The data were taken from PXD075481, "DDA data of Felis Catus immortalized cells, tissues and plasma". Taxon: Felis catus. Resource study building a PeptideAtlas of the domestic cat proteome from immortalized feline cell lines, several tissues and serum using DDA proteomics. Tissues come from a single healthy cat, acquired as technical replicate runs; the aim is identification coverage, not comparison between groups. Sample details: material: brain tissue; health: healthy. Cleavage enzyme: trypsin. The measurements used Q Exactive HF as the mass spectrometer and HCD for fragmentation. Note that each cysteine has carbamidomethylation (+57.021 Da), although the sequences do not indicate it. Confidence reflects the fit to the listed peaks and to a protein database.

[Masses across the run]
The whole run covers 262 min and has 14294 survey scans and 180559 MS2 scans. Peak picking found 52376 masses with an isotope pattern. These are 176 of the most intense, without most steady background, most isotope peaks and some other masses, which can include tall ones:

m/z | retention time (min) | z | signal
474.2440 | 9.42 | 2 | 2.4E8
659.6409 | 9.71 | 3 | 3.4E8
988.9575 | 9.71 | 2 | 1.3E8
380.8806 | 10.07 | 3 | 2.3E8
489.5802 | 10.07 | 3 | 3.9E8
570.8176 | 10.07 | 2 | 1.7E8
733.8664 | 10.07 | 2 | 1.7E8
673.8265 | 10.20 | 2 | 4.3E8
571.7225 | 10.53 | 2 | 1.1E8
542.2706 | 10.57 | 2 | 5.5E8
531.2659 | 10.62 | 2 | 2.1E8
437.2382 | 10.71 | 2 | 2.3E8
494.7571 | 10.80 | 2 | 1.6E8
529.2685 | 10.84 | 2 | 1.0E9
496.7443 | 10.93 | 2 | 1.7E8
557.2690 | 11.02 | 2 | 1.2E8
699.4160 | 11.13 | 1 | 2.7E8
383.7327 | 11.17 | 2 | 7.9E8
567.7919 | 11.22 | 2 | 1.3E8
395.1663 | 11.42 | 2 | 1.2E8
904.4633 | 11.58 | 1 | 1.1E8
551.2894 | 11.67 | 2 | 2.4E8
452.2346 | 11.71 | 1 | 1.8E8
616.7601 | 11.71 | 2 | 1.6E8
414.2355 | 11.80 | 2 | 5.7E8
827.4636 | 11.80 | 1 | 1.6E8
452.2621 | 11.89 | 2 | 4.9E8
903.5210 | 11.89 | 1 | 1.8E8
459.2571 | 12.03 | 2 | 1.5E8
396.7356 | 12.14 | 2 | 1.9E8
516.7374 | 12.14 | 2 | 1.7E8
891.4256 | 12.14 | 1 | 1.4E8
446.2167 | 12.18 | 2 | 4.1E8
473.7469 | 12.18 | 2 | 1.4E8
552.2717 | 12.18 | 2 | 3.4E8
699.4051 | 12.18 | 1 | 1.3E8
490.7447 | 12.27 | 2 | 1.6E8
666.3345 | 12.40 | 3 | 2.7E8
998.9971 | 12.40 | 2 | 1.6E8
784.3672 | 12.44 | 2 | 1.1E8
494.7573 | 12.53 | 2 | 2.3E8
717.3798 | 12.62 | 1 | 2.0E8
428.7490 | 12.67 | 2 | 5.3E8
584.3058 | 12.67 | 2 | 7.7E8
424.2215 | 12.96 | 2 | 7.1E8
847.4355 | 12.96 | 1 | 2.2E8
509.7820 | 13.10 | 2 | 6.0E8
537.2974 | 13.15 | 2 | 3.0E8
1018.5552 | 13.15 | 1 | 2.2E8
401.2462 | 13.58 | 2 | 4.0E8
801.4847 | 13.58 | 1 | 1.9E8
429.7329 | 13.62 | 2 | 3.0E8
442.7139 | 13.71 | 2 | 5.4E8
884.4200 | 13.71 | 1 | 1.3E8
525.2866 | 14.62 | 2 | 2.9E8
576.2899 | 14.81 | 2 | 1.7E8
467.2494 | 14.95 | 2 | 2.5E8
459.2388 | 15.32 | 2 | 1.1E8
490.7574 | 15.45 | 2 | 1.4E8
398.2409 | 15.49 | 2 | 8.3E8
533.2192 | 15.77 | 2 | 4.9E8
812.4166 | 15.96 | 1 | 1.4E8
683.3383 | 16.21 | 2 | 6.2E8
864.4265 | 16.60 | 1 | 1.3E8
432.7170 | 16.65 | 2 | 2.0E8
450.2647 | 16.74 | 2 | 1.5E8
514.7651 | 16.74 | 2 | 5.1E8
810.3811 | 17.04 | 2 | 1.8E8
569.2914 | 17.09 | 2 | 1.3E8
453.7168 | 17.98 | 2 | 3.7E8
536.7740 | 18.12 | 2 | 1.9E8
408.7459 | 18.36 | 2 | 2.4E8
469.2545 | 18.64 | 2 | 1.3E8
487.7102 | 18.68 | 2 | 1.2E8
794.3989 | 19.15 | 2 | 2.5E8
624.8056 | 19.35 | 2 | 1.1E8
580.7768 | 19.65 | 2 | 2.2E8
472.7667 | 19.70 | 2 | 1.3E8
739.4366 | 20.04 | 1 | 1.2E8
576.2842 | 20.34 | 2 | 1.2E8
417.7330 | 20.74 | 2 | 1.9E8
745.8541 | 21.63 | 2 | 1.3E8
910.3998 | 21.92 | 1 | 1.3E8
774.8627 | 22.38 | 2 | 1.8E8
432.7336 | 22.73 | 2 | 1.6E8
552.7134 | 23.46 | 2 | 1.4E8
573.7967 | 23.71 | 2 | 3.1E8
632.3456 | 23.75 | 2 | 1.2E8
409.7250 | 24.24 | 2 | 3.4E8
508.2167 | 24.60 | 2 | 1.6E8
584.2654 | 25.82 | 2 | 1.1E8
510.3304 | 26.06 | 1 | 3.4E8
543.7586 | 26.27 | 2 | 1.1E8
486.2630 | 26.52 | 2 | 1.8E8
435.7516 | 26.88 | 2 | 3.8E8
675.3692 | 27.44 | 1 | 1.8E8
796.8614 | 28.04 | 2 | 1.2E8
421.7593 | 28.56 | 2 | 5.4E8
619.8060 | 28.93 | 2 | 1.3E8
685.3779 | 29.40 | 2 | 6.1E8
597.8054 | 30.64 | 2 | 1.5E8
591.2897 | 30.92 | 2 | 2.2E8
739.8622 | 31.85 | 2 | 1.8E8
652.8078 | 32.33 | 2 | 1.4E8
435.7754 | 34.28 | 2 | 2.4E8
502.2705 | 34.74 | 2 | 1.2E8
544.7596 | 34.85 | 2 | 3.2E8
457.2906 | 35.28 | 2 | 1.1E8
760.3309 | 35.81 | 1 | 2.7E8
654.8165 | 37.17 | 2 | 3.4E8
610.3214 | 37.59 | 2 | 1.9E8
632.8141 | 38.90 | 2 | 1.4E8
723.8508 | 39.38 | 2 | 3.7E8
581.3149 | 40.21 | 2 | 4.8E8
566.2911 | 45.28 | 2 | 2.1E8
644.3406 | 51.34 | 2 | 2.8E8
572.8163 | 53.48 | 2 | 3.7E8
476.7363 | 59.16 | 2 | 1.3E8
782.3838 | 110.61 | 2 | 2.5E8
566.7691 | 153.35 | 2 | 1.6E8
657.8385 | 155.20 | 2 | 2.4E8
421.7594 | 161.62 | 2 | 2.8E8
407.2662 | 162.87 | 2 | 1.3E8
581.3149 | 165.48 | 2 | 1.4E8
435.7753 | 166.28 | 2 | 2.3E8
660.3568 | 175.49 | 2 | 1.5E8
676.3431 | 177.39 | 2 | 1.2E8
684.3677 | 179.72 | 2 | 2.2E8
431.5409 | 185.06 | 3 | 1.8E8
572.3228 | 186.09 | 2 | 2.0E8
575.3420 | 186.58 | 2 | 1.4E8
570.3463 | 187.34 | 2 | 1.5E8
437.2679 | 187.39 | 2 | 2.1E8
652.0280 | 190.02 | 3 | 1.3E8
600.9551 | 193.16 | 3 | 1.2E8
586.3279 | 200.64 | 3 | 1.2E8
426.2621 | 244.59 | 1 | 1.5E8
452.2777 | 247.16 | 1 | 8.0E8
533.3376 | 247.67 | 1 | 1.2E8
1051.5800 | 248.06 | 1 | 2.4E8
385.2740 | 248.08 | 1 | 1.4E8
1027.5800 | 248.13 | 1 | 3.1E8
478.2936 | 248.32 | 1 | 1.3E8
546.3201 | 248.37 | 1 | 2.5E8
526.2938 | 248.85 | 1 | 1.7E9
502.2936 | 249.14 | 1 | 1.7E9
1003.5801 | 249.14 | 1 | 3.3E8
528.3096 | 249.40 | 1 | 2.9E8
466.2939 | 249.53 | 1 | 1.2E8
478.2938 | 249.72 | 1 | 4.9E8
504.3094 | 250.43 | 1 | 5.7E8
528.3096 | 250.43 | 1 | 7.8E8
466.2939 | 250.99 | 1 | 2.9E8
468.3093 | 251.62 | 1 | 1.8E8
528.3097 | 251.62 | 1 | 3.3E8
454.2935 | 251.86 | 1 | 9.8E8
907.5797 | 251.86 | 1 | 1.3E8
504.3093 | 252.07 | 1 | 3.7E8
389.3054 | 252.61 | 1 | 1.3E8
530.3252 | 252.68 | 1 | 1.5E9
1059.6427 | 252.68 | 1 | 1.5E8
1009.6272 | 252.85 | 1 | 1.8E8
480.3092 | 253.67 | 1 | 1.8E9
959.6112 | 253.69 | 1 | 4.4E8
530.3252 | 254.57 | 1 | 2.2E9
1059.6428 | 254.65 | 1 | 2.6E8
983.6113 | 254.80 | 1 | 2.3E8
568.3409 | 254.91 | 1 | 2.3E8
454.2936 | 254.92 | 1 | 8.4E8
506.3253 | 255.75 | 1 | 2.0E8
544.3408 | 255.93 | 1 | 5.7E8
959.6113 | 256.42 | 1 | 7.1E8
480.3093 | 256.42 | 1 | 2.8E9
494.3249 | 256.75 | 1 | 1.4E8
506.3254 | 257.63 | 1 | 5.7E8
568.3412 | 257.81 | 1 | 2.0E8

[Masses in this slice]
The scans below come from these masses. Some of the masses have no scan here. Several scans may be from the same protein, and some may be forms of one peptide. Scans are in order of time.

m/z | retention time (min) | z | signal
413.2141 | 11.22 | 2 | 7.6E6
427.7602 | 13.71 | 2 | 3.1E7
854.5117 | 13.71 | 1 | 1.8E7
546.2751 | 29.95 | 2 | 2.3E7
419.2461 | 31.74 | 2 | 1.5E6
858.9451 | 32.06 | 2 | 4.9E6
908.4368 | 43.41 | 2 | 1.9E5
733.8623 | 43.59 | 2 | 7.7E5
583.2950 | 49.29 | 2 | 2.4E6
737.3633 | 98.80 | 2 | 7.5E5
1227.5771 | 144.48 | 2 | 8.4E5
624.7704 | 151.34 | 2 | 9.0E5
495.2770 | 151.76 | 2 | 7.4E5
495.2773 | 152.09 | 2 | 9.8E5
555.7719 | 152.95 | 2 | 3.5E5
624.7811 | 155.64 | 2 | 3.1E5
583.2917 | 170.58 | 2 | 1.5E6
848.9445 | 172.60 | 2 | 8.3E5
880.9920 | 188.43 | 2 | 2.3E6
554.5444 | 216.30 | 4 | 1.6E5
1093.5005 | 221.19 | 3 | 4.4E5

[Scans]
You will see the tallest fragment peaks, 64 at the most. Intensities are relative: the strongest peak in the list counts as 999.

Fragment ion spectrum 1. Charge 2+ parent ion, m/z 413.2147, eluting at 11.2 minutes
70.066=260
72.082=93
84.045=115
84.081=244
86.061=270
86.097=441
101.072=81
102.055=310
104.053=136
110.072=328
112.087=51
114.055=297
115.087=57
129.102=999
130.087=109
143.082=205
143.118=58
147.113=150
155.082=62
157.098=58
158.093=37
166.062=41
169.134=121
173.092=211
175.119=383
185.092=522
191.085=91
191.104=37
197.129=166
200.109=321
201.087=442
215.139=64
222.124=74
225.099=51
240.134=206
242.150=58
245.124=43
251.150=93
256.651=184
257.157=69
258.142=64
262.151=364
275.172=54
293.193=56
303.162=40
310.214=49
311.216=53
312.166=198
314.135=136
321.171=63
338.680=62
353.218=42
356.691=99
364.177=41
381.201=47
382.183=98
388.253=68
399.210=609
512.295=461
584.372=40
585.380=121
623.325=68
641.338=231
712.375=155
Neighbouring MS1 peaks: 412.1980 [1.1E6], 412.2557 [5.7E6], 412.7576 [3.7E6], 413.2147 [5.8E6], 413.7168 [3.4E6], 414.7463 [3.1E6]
Fragment annotation: none made
Call: no peptide assigned

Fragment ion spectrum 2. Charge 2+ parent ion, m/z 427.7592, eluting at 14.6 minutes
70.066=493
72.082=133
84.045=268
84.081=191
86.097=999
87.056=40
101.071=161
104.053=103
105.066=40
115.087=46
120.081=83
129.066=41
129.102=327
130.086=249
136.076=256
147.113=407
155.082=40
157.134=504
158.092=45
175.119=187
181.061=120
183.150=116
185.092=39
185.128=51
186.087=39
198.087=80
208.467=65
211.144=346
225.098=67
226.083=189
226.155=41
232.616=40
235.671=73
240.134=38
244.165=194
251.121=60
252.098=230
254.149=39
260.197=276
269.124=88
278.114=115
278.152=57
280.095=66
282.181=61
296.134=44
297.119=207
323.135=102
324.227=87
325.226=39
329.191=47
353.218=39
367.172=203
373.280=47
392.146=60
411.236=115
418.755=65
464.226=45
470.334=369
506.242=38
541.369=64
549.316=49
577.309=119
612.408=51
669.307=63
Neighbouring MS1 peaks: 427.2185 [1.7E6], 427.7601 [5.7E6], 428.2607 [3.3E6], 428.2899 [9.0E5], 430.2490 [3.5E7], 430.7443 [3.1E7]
Fragment annotation: y(1) = 147.113 | y(2) = 260.197 | y(3) = 373.280 | y(4) = 470.334 | y(4)²⁺ = 235.671 | y(5) = 541.369 | y(6) = 612.408 | y(1)-H2O = 129.102 | y(1)-NH3 = 130.086 | b(2)-H2O = 225.098 | b(2)-NH3 = 226.083 | b(3)-H2O = 296.134 | b(3)-NH3 = 297.119 | b(4)-H2O = 367.172 | b(5)-H2O = 464.226 | b(6)-H2O = 577.309 | a(1) = 101.071 | prec-H2O²⁺ = 418.755 | internal-NA-CO = 158.092 | internal-PL-CO = 183.150 | internal-NA = 186.087 | internal-PL = 211.144 | internal-AAP = 240.134 | internal-APL = 282.181 | internal-PLI = 324.227 | internal-AAPL = 353.218 | P immonium = 70.066 | Q-NH3 immonium = 84.045 | K-NH3 immonium = 84.081 | L/I immonium = 86.097 | N immonium = 87.056
Call: QNAAPLIK (99%)
Source protein: Nucleoside-diphosphate kinase (AK5, A0ABI7Y9A9)

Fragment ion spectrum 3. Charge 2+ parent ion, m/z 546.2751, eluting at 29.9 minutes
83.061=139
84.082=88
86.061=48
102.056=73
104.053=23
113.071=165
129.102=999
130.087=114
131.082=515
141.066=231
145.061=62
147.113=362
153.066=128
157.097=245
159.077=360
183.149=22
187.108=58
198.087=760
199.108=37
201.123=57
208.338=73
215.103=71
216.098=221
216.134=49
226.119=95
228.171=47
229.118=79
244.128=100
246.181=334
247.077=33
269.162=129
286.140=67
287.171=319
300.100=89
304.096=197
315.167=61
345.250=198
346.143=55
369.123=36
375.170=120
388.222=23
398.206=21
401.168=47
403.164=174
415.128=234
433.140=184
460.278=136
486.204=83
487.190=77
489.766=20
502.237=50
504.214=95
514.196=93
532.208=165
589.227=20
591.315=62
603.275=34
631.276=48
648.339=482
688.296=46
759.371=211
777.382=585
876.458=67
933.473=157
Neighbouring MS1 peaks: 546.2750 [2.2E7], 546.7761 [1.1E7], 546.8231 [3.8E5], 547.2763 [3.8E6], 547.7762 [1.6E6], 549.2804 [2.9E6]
Fragment annotation: y(1) = 147.113 | y(2) = 246.181 | y(3) = 345.250 | y(4) = 460.278 | y(5) = 591.315 | y(6) = 648.339 | y(7) = 777.382 | y(8) = 876.458 | y(9) = 933.473 | b(2) = 159.077 | b(3) = 216.098 | b(4) = 315.167 | y(1)-H2O = 129.102 | y(1)-NH3 = 130.087 | y(2)-H2O = 228.171 | y(7)-H2O = 759.371 | y(10)-NH3²⁺ = 502.237 | b(2)-H2O = 141.066 | b(3)-H2O = 198.087 | a(2) = 131.082 | a(4) = 287.171 | internal-SG = 145.061 | internal-GV = 157.097 | internal-DV-CO = 187.108 | internal-VE-CO = 201.123 | internal-DV = 215.103 | internal-SGV-H2O = 226.119 | internal-VE = 229.118 | internal-SGV = 244.128 | internal-MD = 247.077 | internal-GVE = 286.140 | internal-GMD = 304.096 | internal-MDV = 346.143 | internal-GMDV = 403.164 | internal-EGMD = 433.140 | K-NH3 immonium = 84.082 | E immonium = 102.056 | M immonium = 104.053
Call: ASGVEGMDVVK (99%)
Source protein: hexokinase (HK1, A0ABI7Y7U3)

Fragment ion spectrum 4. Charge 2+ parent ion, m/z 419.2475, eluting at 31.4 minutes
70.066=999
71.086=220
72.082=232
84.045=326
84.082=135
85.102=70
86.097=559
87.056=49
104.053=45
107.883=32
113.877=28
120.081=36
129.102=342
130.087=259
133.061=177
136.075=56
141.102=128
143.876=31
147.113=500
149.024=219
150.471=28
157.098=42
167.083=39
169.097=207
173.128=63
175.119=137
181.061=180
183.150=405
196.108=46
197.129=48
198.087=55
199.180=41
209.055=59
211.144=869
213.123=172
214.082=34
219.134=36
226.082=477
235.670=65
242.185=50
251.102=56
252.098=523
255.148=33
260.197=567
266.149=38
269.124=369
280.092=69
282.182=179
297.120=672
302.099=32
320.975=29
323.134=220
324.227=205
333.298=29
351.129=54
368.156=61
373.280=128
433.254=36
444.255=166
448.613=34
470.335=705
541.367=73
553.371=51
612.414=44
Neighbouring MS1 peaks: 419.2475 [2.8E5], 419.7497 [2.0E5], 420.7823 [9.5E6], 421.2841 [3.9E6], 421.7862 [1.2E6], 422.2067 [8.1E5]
Against scan 2, the neutral mass is about 17.02 Da lighter. The peaks in common include that scan's y(1), y(2), y(3), y(4), y(4)²⁺, y(5) and y(6).
Fragment annotation: y(1) = 147.113 | y(2) = 260.197 | y(3) = 373.280 | y(4) = 470.335 | y(4)²⁺ = 235.670 | y(5) = 541.367 | y(6) = 612.414 | b(2) = 226.082 | b(3) = 297.120 | b(4) = 368.156 | y(1)-H2O = 129.102 | y(1)-NH3 = 130.087 | y(2)-H2O = 242.185 | b(2)-NH3 = 209.055 | b(3)-NH3 = 280.092 | b(4)-NH3 = 351.129 | a(1) = 84.045 | a(2) = 198.087 | a(3) = 269.124 | internal-AP-CO = 141.102 | internal-AP = 169.097 | internal-PL-CO = 183.150 | internal-PL = 211.144 | internal-APL = 282.182 | internal-PLI = 324.227 | P immonium = 70.066 | K-NH3 immonium = 84.082 | L/I immonium = 86.097 | N immonium = 87.056
Call: [-17.0265]-QNAAPLIK (99%)
Source protein: Nucleoside-diphosphate kinase (AK5, A0ABI7Y9A9)

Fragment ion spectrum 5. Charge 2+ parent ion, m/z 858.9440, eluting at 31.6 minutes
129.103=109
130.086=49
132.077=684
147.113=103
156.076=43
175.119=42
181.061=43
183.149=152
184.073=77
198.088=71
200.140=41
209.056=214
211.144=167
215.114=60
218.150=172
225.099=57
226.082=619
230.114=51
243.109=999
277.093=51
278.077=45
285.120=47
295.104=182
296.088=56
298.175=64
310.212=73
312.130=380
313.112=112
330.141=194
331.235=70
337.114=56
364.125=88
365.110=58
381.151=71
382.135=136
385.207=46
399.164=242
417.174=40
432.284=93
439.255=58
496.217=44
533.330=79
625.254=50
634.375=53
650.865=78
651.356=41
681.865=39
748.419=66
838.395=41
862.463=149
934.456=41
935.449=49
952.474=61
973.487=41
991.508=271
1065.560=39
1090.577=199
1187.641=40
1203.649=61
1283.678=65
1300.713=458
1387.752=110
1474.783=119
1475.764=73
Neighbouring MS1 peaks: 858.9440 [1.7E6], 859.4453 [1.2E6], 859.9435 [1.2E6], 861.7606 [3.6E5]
Fragment annotation: y(1) = 147.113 | y(2) = 218.150 | y(3) = 331.235 | y(4) = 432.284 | y(5) = 533.330 | y(6) = 634.375 | y(7) = 748.419 | y(8) = 862.463 | y(9) = 991.508 | y(10) = 1090.577 | y(11) = 1203.649 | y(12) = 1300.713 | y(12)²⁺ = 650.865 | y(13) = 1387.752 | y(14) = 1474.783 | b(2) = 243.109 | b(3) = 330.141 | b(4) = 417.174 | y(1)-H2O = 129.103 | y(1)-NH3 = 130.086 | y(2)-H2O = 200.140 | y(9)-H2O = 973.487 | y(12)-NH3 = 1283.678 | b(2)-H2O = 225.099 | b(2)-NH3 = 226.082 | b(3)-H2O = 312.130 | b(3)-NH3 = 313.112 | b(4)-H2O = 399.164 | b(5)-H2O = 496.217 | b(8)-NH3 = 838.395 | a(2) = 215.114 | internal-PL-CO = 183.149 | internal-PL = 211.144 | internal-SPL = 298.175 | internal-PLV = 310.212 | internal-SSPL = 385.207 | internal-PLVE = 439.255
Call: NQSSPLVENNTTTIAK (99%)
Source protein: Nucleoside-diphosphate kinase (AK5, A0ABI7Y9A9)

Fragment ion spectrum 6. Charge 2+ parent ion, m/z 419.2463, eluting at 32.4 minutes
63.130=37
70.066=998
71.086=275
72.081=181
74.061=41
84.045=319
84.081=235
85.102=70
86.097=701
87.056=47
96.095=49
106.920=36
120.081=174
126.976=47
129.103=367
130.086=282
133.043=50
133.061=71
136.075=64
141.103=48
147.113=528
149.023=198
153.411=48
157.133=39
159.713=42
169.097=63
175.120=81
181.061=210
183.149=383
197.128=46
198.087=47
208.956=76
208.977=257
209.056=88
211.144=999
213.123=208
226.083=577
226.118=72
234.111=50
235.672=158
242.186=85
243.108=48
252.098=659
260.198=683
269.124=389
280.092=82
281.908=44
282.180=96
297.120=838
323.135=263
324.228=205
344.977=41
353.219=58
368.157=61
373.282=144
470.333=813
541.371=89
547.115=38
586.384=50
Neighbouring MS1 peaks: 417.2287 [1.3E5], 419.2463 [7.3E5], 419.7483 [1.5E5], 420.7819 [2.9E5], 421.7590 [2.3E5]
The same precursor as scan 4. Recurring here: scan 4's b(3), b(4), y(1), y(2), y(3), y(4), y(4)²⁺ and y(5).
Fragment annotation: y(1) = 147.113 | y(2) = 260.198 | y(3) = 373.282 | y(4) = 470.333 | y(4)²⁺ = 235.672 | y(5) = 541.371 | b(2) = 226.083 | b(3) = 297.120 | b(4) = 368.157 | y(1)-H2O = 129.103 | y(1)-NH3 = 130.086 | y(2)-H2O = 242.186 | b(2)-NH3 = 209.056 | b(3)-NH3 = 280.092 | a(1) = 84.045 | a(2) = 198.087 | a(3) = 269.124 | internal-AP-CO = 141.103 | internal-AP = 169.097 | internal-PL-CO = 183.149 | internal-PL = 211.144 | internal-APL = 282.180 | internal-PLI = 324.228 | internal-AAPL = 353.219 | P immonium = 70.066 | K-NH3 immonium = 84.081 | L/I immonium = 86.097 | N immonium = 87.056
Call: [-17.0265]-QNAAPLIK (99%)
Source protein: Nucleoside-diphosphate kinase (AK5, A0ABI7Y9A9)

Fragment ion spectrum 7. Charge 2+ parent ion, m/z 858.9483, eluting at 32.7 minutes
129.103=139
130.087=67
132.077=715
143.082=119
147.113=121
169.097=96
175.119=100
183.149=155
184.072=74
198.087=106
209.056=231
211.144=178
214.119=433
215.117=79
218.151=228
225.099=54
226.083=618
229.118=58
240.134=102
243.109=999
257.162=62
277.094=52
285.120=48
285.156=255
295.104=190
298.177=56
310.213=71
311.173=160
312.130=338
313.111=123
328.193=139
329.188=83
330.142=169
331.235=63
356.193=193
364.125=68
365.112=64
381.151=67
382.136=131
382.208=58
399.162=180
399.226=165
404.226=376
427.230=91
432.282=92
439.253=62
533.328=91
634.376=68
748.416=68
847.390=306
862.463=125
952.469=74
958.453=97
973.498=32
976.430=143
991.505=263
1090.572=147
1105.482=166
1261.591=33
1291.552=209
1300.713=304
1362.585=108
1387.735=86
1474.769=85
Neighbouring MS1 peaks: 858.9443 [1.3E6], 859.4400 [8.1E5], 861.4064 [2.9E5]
Same precursor as scan 5. The peaks in common include that scan's y(6), y(7), y(8), y(9), y(10), y(12), y(13) and y(14).
Fragment annotation: y(1) = 147.113 | y(2) = 218.151 | y(3) = 331.235 | y(4) = 432.282 | y(5) = 533.328 | y(6) = 634.376 | y(7) = 748.416 | y(8) = 862.463 | y(9) = 991.505 | y(10) = 1090.572 | y(12) = 1300.713 | y(13) = 1387.735 | y(14) = 1474.769 | b(2) = 243.109 | b(3) = 330.142 | y(1)-H2O = 129.103 | y(1)-NH3 = 130.087 | y(9)-H2O = 973.498 | b(2)-H2O = 225.099 | b(2)-NH3 = 226.083 | b(3)-H2O = 312.130 | b(3)-NH3 = 313.111 | b(4)-H2O = 399.162 | a(2) = 215.117 | internal-PL-CO = 183.149 | internal-PL = 211.144 | internal-VE = 229.118 | internal-SPL = 298.177 | internal-PLV = 310.213 | internal-PLVE = 439.253
Call: NQSSPLVENNTTTIAK (99%)
Source protein: Nucleoside-diphosphate kinase (AK5, A0ABI7Y9A9)

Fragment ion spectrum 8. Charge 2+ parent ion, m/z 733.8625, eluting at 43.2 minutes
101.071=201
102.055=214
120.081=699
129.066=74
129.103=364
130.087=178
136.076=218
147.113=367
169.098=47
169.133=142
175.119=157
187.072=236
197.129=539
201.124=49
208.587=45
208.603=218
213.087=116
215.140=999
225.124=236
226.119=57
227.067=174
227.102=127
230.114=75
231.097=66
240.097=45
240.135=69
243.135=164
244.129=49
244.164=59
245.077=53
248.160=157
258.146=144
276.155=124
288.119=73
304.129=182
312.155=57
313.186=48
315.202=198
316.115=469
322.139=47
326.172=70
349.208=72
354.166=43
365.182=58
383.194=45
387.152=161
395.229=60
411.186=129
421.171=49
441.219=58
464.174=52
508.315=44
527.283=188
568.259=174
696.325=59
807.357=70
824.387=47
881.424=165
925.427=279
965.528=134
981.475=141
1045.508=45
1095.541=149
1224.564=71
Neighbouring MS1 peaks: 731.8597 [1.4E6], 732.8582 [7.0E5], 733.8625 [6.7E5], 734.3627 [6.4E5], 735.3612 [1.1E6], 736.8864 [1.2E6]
Fragment annotation: y(1) = 147.113 | y(2) = 276.155 | y(4) = 568.259 | y(5) = 696.325 | y(6) = 824.387 | y(7) = 925.427 | y(9) = 1095.541 | y(10) = 1224.564 | b(2) = 243.135 | y(1)-H2O = 129.103 | y(1)-NH3 = 130.087 | y(2)-H2O = 258.146 | y(6)-NH3 = 807.357 | b(2)-H2O = 225.124 | b(3)-H2O = 354.166 | b(4)-H2O = 411.186 | b(8)-H2O = 881.424 | a(1) = 102.055 | a(2) = 215.140 | internal-QYE = 421.171 | Q immonium = 101.071 | Y immonium = 136.076
Call: EIEGLTQQYEEK (99%)
Source protein: Myosin heavy chain 11 (MYH11, A0ABI7XLU1)

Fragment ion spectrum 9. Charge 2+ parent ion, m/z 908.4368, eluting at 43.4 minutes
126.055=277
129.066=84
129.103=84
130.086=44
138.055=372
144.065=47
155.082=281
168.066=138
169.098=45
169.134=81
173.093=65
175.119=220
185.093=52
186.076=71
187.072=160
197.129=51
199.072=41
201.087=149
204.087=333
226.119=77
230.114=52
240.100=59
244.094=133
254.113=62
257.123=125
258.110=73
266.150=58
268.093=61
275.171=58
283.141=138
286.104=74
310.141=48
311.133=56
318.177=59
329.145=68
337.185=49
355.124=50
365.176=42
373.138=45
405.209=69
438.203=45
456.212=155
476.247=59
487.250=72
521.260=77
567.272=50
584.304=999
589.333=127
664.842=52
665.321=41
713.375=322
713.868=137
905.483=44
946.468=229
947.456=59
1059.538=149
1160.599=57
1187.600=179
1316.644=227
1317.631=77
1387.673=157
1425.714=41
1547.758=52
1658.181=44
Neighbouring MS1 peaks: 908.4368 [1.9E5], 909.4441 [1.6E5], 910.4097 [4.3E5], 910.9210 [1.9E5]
Fragment annotation: y(1) = 175.119 | y(3) = 405.209 | y(4) = 476.247 | y(5) = 589.333 | y(8) = 946.468 | y(9) = 1059.538 | y(10) = 1187.600 | y(11) = 1316.644 | y(12) = 1387.673 | b(2) = 173.093 | b(2)-H2O = 155.082 | b(3)-H2O = 283.141 | internal-QAE-H2O = 311.133 | internal-QAE = 329.145
Call: ATQQAEQLNNELATER (99%)
Source protein: Myosin heavy chain 11 (MYH11, A0ABI7XLU1)

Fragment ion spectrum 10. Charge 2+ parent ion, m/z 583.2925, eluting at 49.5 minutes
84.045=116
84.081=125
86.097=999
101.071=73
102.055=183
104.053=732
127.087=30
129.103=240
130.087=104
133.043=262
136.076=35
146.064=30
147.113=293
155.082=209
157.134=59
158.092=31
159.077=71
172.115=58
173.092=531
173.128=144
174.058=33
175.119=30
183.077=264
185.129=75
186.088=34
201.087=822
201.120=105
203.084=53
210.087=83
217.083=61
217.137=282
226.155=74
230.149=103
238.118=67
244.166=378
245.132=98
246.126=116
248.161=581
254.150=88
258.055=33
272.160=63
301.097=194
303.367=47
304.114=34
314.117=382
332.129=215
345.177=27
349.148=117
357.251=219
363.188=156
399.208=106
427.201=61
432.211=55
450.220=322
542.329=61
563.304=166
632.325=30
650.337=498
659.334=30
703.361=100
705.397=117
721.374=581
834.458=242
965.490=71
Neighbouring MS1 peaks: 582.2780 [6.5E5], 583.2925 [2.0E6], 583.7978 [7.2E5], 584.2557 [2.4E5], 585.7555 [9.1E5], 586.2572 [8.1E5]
Fragment annotation: y(1) = 147.113 | y(2) = 248.161 | y(3) = 363.188 | y(4) = 450.220 | y(5) = 563.304 | y(6) = 650.337 | y(7) = 721.374 | y(8) = 834.458 | y(9) = 965.490 | b(2) = 201.087 | b(3) = 332.129 | y(1)-H2O = 129.103 | y(1)-NH3 = 130.087 | y(2)-H2O = 230.149 | y(3)-H2O = 345.177 | y(4)-H2O = 432.211 | y(6)-H2O = 632.325 | y(7)-H2O = 703.361 | b(2)-H2O = 183.077 | b(3)-H2O = 314.117 | b(4)-H2O = 427.201 | a(1) = 102.055 | a(2) = 173.092 | internal-LA-CO = 157.134 | internal-AS = 159.077 | internal-LA = 185.129 | internal-AM = 203.084 | internal-DT = 217.083 | internal-ML-CO = 217.137 | internal-ML = 245.132 | internal-LAS-H2O = 254.150 | internal-LAS = 272.160 | internal-SDT = 304.114 | E-H2O immonium = 84.045 | K-NH3 immonium = 84.081 | L/I immonium = 86.097 | M immonium = 104.053
Call: EAMLASLSDTK (99%)
Source protein: Nucleoside-diphosphate kinase (AK5, A0ABI7Y9A9)

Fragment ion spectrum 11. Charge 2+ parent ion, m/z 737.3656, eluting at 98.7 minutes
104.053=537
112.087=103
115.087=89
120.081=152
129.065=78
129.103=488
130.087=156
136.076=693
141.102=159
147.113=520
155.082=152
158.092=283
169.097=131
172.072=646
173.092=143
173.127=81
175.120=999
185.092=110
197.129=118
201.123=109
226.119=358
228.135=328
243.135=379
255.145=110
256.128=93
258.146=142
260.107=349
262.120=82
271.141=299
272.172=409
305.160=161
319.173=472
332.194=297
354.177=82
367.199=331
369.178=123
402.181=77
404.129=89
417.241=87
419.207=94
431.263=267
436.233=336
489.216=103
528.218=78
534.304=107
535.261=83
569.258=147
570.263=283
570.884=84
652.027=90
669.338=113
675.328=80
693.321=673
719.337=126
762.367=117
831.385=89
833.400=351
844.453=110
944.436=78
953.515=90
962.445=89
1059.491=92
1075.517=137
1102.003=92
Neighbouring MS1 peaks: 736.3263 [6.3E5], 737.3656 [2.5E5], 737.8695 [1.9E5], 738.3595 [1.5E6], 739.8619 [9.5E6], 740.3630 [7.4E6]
Fragment annotation: y(1) = 147.113 | y(3) = 332.194 | y(4) = 431.263 | y(6) = 675.328 | y(7) = 762.367 | y(8) = 833.400 | y(9) = 962.445 | b(2) = 172.072 | b(3) = 271.141 | y(1)-H2O = 129.103 | y(1)-NH3 = 130.087 | y(2)-NH3 = 258.146 | y(9)-H2O = 944.436
Call: GNVQLEASEDVGQK (99%)
Source protein: Kinase (ITPKA, A0ABI7XZU6)

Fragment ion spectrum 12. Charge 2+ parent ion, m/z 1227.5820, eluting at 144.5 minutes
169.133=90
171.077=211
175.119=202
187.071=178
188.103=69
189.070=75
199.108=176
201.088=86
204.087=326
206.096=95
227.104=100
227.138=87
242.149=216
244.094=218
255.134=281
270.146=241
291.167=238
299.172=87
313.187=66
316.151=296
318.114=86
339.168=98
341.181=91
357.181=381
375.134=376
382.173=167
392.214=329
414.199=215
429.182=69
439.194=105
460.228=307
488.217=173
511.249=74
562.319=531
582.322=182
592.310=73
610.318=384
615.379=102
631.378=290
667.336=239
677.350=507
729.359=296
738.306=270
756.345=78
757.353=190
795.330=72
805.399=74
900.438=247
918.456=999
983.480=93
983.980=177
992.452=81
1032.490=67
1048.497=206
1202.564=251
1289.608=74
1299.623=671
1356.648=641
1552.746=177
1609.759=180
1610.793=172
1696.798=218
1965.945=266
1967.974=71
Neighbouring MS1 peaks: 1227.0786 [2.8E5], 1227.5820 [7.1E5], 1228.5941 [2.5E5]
Fragment annotation: none made
Call: unknown

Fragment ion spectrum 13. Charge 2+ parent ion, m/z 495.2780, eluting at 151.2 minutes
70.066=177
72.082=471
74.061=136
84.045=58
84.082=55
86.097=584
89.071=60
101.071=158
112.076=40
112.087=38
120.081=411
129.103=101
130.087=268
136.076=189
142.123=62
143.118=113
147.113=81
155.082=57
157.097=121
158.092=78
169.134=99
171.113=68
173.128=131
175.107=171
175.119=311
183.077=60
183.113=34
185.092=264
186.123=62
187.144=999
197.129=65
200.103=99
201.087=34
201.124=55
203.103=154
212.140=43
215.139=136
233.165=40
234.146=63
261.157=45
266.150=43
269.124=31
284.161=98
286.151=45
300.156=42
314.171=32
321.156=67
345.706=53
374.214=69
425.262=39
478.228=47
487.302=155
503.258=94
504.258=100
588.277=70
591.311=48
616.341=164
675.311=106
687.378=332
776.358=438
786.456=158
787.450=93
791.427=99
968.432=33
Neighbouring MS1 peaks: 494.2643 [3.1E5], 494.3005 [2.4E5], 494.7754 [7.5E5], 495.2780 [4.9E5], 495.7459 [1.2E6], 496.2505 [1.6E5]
Fragment annotation: y(1) = 175.119 | y(3) = 374.214 | y(4) = 487.302 | y(5) = 616.341 | y(6) = 687.378 | y(7) = 786.456 | b(2) = 203.103 | y(1)-NH3 = 158.092 | y(2)-NH3 = 286.151 | b(2)-H2O = 185.092 | b(3)-H2O = 284.161 | a(1) = 74.061 | a(2) = 175.107 | internal-VAE = 300.156 | internal-AEL = 314.171 | V immonium = 72.082 | E-H2O immonium = 84.045 | L/I immonium = 86.097 | Q immonium = 101.071 | R-NH3 immonium = 112.087
Call: TTVAELAQR picked at isotope +1 (90%) or KMVKEAQR (5%)
Another sequence also explains some of the peaks.
Source protein: Plectin (PYGM, A0ABI7VTX6)

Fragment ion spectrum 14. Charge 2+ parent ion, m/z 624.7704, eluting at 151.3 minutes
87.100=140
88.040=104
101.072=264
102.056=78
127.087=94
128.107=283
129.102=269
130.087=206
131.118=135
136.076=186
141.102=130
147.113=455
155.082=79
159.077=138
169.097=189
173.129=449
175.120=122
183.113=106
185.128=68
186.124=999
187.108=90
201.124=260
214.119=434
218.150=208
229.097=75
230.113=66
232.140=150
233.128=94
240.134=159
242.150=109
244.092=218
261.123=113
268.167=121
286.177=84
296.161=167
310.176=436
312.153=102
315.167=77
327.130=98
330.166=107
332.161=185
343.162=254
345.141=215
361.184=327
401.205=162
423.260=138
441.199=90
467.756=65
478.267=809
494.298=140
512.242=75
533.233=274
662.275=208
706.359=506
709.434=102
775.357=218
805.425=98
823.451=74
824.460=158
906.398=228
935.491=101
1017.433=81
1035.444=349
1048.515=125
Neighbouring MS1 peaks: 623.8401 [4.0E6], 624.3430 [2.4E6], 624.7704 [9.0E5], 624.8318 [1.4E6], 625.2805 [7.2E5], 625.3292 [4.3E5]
Fragment annotation: y(1) = 175.120 | y(2) = 232.140 | y(3) = 361.184 | y(5) = 533.233 | y(6) = 662.275 | y(7) = 775.357 | y(8) = 906.398 | y(9) = 1035.444 | b(2) = 214.119 | b(3) = 343.162 | a(2) = 186.124 | a(3) = 315.167 | D immonium = 88.040 | E immonium = 102.056
Call: NVEMLEGDEGR (90%)
Source protein: hexokinase (HK1, A0ABI7Y7U3)

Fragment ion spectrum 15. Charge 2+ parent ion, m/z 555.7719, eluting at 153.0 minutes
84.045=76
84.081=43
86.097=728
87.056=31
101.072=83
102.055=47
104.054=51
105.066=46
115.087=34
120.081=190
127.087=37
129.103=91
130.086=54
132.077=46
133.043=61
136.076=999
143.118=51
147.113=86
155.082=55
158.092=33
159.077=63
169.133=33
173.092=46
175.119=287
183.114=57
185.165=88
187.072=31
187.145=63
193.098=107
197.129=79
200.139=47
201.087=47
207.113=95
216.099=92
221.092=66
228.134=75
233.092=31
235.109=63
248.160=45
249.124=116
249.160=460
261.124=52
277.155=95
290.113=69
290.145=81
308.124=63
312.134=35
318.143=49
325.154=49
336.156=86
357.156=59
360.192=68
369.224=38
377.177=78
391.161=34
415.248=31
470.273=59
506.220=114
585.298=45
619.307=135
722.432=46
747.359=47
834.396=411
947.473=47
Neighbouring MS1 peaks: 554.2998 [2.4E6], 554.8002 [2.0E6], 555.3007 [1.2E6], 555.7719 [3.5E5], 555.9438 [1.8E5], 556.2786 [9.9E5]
Fragment annotation: y(1) = 175.119 | y(2) = 290.145 | y(3) = 377.177 | y(4) = 506.220 | y(5) = 619.307 | y(6) = 747.359 | y(7) = 834.396 | y(8) = 947.473 | b(2) = 277.155 | y(1)-NH3 = 158.092 | a(2) = 249.160 | internal-SQ = 216.099 | E-H2O immonium = 84.045 | L/I immonium = 86.097 | Q immonium = 101.072 | E immonium = 102.055 | Y immonium = 136.076
Call: YLSQIESDR (99%)
Source protein: hexokinase (HK1, A0ABI7Y7U3)
Probably co-isolated: GLGPSIDTPPR, 2+, precursor 555.30. Ions: b(3) = 228.134 | y(3) = 369.224 | y(4) = 470.273 | y(5) = 585.298

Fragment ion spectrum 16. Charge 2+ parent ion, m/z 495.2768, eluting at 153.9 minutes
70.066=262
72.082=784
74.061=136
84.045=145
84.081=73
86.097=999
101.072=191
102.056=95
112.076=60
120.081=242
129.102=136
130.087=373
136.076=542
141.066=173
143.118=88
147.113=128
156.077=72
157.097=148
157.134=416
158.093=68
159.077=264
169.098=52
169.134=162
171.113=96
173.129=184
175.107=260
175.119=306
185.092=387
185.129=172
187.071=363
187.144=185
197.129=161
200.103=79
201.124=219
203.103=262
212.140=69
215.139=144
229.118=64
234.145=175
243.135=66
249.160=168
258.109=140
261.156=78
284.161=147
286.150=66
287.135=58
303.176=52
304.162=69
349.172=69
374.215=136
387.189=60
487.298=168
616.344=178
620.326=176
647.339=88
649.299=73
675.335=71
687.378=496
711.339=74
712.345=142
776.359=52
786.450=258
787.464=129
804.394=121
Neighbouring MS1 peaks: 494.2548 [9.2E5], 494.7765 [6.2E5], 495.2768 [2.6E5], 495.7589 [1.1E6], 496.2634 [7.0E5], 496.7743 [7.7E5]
Fragment annotation: y(1) = 175.119 | y(2) = 303.176 | y(3) = 374.215 | y(4) = 487.298 | y(5) = 616.344 | y(6) = 687.378 | y(7) = 786.450 | b(2) = 203.103 | y(1)-NH3 = 158.093 | y(2)-NH3 = 286.150 | b(2)-H2O = 185.092 | b(3)-H2O = 284.161 | a(1) = 74.061 | a(2) = 175.107 | V immonium = 72.082 | E-H2O immonium = 84.045 | L/I immonium = 86.097 | Q immonium = 101.072 | E immonium = 102.056
Call: TTVAELAQR picked at isotope +1 (90%) or KMVKEAQR (5%)
Another sequence also explains some of the peaks.
Source protein: Plectin (PYGM, A0ABI7VTX6)

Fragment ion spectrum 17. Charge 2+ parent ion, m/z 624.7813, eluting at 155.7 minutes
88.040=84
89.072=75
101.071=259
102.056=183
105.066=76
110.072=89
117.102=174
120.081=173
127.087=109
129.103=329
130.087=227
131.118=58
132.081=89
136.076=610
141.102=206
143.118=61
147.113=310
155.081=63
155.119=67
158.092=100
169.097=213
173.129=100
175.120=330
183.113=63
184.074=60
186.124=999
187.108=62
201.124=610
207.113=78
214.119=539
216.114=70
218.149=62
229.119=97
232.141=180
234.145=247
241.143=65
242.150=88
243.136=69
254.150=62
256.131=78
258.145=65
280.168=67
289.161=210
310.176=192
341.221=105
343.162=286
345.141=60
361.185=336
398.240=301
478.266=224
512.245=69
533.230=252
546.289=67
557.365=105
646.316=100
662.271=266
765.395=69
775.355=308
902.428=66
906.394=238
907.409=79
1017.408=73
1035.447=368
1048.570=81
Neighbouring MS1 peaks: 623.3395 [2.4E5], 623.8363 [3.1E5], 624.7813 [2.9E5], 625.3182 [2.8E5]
The same precursor as scan 14, but 4 min later. The peaks in common include scan 14's y(1), y(2), y(3), y(5), y(6), y(7), y(8) and y(9).
Fragment annotation: y(1) = 175.120 | y(2) = 232.141 | y(3) = 361.185 | y(5) = 533.230 | y(6) = 662.271 | y(7) = 775.355 | y(8) = 906.394 | y(9) = 1035.447 | b(2) = 214.119 | b(3) = 343.162 | b(9) = 1017.408 | y(1)-NH3 = 158.092 | a(2) = 186.124 | D immonium = 88.040 | E immonium = 102.056
Call: NVEMLEGDEGR (99%)
Source protein: hexokinase (HK1, A0ABI7Y7U3)

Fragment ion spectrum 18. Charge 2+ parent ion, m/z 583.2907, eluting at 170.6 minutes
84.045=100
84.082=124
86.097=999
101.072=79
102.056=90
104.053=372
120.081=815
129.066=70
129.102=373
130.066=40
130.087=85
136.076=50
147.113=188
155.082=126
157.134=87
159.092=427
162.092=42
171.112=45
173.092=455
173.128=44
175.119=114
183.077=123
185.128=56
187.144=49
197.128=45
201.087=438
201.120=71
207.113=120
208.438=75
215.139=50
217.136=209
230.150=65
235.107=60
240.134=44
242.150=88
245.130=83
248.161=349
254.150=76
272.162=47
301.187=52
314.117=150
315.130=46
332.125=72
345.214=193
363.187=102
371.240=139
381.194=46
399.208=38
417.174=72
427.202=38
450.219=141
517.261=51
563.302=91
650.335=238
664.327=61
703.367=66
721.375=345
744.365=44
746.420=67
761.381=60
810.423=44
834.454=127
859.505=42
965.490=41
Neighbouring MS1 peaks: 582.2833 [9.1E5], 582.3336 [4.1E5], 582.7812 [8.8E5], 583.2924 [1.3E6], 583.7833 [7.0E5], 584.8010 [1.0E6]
Same precursor as scan 10, but 121 min later. Recurring here: that scan's y(2), y(3), y(4), y(5), y(6), y(7), y(8) and y(9).
Fragment annotation: y(1) = 147.113 | y(2) = 248.161 | y(3) = 363.187 | y(4) = 450.219 | y(5) = 563.302 | y(6) = 650.335 | y(7) = 721.375 | y(8) = 834.454 | y(9) = 965.490 | b(2) = 201.087 | b(3) = 332.125 | y(1)-H2O = 129.102 | y(1)-NH3 = 130.087 | y(2)-H2O = 230.150 | y(7)-H2O = 703.367 | b(2)-H2O = 183.077 | b(3)-H2O = 314.117 | b(4)-H2O = 427.202 | a(1) = 102.056 | a(2) = 173.092 | internal-LA-CO = 157.134 | internal-LA = 185.128 | internal-ML-CO = 217.136 | internal-ML = 245.130 | internal-LAS-H2O = 254.150 | internal-LAS = 272.162 | E-H2O immonium = 84.045 | K-NH3 immonium = 84.082 | L/I immonium = 86.097 | M immonium = 104.053
Call: EAMLASLSDTK (99%)
Source protein: Nucleoside-diphosphate kinase (AK5, A0ABI7Y9A9)

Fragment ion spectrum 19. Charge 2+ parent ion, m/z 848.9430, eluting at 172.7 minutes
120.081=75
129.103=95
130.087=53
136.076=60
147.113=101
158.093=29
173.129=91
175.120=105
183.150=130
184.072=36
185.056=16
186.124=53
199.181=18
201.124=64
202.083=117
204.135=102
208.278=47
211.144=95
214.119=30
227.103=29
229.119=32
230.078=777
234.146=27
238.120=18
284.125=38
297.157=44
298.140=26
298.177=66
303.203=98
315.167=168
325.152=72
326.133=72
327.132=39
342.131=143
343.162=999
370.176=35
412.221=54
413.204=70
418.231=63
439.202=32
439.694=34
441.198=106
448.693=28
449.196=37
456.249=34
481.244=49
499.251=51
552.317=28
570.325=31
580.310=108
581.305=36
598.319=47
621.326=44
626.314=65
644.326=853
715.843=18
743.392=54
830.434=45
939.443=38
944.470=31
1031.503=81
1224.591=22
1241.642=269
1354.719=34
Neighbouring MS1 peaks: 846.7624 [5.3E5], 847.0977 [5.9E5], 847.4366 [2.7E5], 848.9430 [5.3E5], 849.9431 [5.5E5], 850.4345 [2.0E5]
Fragment annotation: y(1) = 147.113 | y(2) = 204.135 | y(3) = 303.203 | y(4) = 418.231 | y(6) = 644.326 | y(7) = 743.392 | y(8) = 830.434 | y(9) = 944.470 | y(10) = 1031.503 | y(12) = 1241.642 | y(12)²⁺ = 621.326 | y(13) = 1354.719 | b(2) = 230.078 | b(3) = 343.162 | b(4) = 456.249 | y(1)-H2O = 129.103 | y(1)-NH3 = 130.087 | y(2)-H2O = 186.124 | y(6)-H2O = 626.314 | b(3)-H2O = 325.152 | b(3)-NH3 = 326.133 | a(2) = 202.083 | a(3) = 315.167 | internal-LS-CO = 173.129 | internal-LP-CO = 183.150 | internal-LS = 201.124 | internal-LP = 211.144 | internal-PE = 227.103 | internal-DI = 229.119 | internal-PLS = 298.177 | internal-PED = 342.131 | internal-PLSN = 412.221 | internal-SVPE = 413.204 | internal-VPED = 441.198 | internal-PLSNS = 499.251 | internal-PLSNSV = 598.319
Call: NDILPLSNSVPEDVGK (99%)
Source protein: SGTA homodimerisation domain-containing protein (SGTB, A0ABI7ZKG2)

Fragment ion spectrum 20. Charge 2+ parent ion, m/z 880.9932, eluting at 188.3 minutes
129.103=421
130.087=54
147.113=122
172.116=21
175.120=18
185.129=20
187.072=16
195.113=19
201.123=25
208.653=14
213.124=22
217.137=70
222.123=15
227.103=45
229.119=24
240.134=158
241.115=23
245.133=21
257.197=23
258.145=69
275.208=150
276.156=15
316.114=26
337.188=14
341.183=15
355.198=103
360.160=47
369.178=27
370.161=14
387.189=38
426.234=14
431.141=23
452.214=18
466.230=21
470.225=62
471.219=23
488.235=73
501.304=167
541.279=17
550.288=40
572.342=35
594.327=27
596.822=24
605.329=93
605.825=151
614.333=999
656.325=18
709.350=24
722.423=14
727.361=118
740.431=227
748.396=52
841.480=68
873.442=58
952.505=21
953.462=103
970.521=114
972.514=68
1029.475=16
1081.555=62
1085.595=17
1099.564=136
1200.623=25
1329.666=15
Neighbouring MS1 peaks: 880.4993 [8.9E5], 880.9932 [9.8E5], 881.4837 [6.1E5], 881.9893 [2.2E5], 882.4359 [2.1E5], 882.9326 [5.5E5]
Fragment annotation: none made
Call: unidentified

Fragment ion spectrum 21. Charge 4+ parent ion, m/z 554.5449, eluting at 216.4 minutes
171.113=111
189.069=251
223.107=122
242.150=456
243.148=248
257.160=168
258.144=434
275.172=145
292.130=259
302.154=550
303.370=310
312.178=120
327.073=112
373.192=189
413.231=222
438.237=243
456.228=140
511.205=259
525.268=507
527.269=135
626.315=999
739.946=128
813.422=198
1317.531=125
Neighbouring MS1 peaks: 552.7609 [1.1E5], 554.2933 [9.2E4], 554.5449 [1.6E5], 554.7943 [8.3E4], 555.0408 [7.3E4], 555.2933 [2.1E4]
Fragment annotation: y(2) = 275.172 | y(3) = 438.237 | y(4) = 525.268 | y(5) = 626.315 | b(2) = 189.069 | b(3) = 302.154 | b(4) = 373.192 | y(2)-H2O = 257.160 | y(2)-NH3 = 258.144 | internal-GL = 171.113 | internal-GLA = 242.150 | internal-NK = 243.148 | internal-YQ = 292.130
Call: MGLALTAINKFEEAVTSYQK picked at isotope +1 (85%) or MGLALTAIN[+0.9840]KFEEAVTSYQK (5%)
The extra dalton could be deamidation or an isotope peak.
Source protein: SGTA homodimerisation domain-containing protein (SGTB, A0ABI7ZKG2)

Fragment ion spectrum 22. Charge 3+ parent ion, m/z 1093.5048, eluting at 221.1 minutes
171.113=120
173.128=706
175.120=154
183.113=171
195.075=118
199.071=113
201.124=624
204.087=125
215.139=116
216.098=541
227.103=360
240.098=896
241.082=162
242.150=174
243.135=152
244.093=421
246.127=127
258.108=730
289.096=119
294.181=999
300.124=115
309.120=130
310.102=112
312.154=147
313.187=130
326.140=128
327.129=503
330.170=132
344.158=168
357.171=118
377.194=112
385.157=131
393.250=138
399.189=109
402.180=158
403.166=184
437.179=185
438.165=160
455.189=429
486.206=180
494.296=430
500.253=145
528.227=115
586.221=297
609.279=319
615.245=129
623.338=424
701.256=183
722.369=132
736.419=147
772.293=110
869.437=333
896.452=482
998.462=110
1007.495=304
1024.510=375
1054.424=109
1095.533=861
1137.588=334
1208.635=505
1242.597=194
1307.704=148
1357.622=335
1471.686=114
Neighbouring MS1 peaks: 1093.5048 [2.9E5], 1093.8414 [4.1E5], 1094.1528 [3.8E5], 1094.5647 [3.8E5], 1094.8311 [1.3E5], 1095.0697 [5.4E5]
Fragment annotation: y(2) = 294.181 | y(3) = 393.250 | y(4) = 494.296 | y(5) = 623.338 | y(6) = 736.419 | y(7) = 896.452 | y(8) = 1024.510 | y(9) = 1137.588 | y(10) = 1208.635 | y(11) = 1307.704 | b(2) = 258.108 | b(9) = 1054.424 | y(8)-NH3 = 1007.495 | b(2)-H2O = 240.098 | b(2)-NH3 = 241.082 | b(3)-H2O = 327.129 | b(4)-H2O = 455.189 | b(5)-H2O = 586.221 | b(6)-H2O = 701.256 | b(7)-H2O = 772.293 | internal-VA = 171.113 | internal-SL-CO = 173.128 | internal-SL-H2O = 183.113 | internal-SL = 201.124 | internal-LE-CO = 215.139 | internal-QS = 216.098 | internal-IQ = 242.150 | internal-LE = 243.135 | internal-QC = 289.096 | internal-AIQ = 313.187 | internal-QSQ = 344.158 | internal-IQC = 402.180 | internal-CLE = 403.166
Call: EQSQMDAYTSDEQESLEVAIQCLETVFK (90%)
Source protein: SGTA homodimerisation domain-containing protein (SGTB, A0ABI7ZKG2)

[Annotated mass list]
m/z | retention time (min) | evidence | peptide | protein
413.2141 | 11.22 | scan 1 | no label | -
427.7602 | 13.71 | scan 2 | QNAAPLIK | AK5
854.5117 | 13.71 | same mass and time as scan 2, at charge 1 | QNAAPLIK | AK5
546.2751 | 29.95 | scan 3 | ASGVEGMDVVK | HK1
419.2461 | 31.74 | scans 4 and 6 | [-17.0265]-QNAAPLIK | AK5
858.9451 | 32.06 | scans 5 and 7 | NQSSPLVENNTTTIAK | AK5
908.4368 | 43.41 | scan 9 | ATQQAEQLNNELATER | MYH11
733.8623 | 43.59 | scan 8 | EIEGLTQQYEEK | MYH11
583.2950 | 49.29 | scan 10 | EAMLASLSDTK | AK5
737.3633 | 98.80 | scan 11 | GNVQLEASEDVGQK | ITPKA
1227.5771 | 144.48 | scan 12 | no label | -
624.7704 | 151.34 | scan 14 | NVEMLEGDEGR | HK1
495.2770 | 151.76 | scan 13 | TTVAELAQR picked at isotope +1 | PYGM
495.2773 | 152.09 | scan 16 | TTVAELAQR picked at isotope +1 | PYGM
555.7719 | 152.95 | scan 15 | YLSQIESDR | HK1
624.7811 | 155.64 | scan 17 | NVEMLEGDEGR | HK1
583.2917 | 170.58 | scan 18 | EAMLASLSDTK | AK5
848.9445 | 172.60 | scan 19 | NDILPLSNSVPEDVGK | SGTB
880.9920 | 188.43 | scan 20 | no label | -
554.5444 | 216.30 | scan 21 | MGLALTAINKFEEAVTSYQK picked at isotope +1 | SGTB
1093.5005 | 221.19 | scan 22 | EQSQMDAYTSDEQESLEVAIQCLETVFK | SGTB

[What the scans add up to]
- Scans 2, 4, 5, 6, 7, 10 and 18: 3 peptides of Nucleoside-diphosphate kinase (AK5, A0ABI7Y9A9). These scans cover residues 280-287, 431-441 and 486-501 of its 547 residues.
- Scans 3, 14, 15 and 17: 3 peptides of hexokinase (HK1, A0ABI7Y7U3). These scans cover residues 316-326, 831-841 and 925-933 of its 1056 residues.
- Scans 8 and 9: 2 peptides of Myosin heavy chain 11 (MYH11, A0ABI7XLU1). These scans cover residues 1407-1418 and 1769-1784 of its 1979 residues.
- Scans 19, 21 and 22: 3 peptides of SGTA homodimerisation domain-containing protein (SGTB, A0ABI7ZKG2). These scans cover residues 17-44, 69-84 and 159-178 of its 304 residues.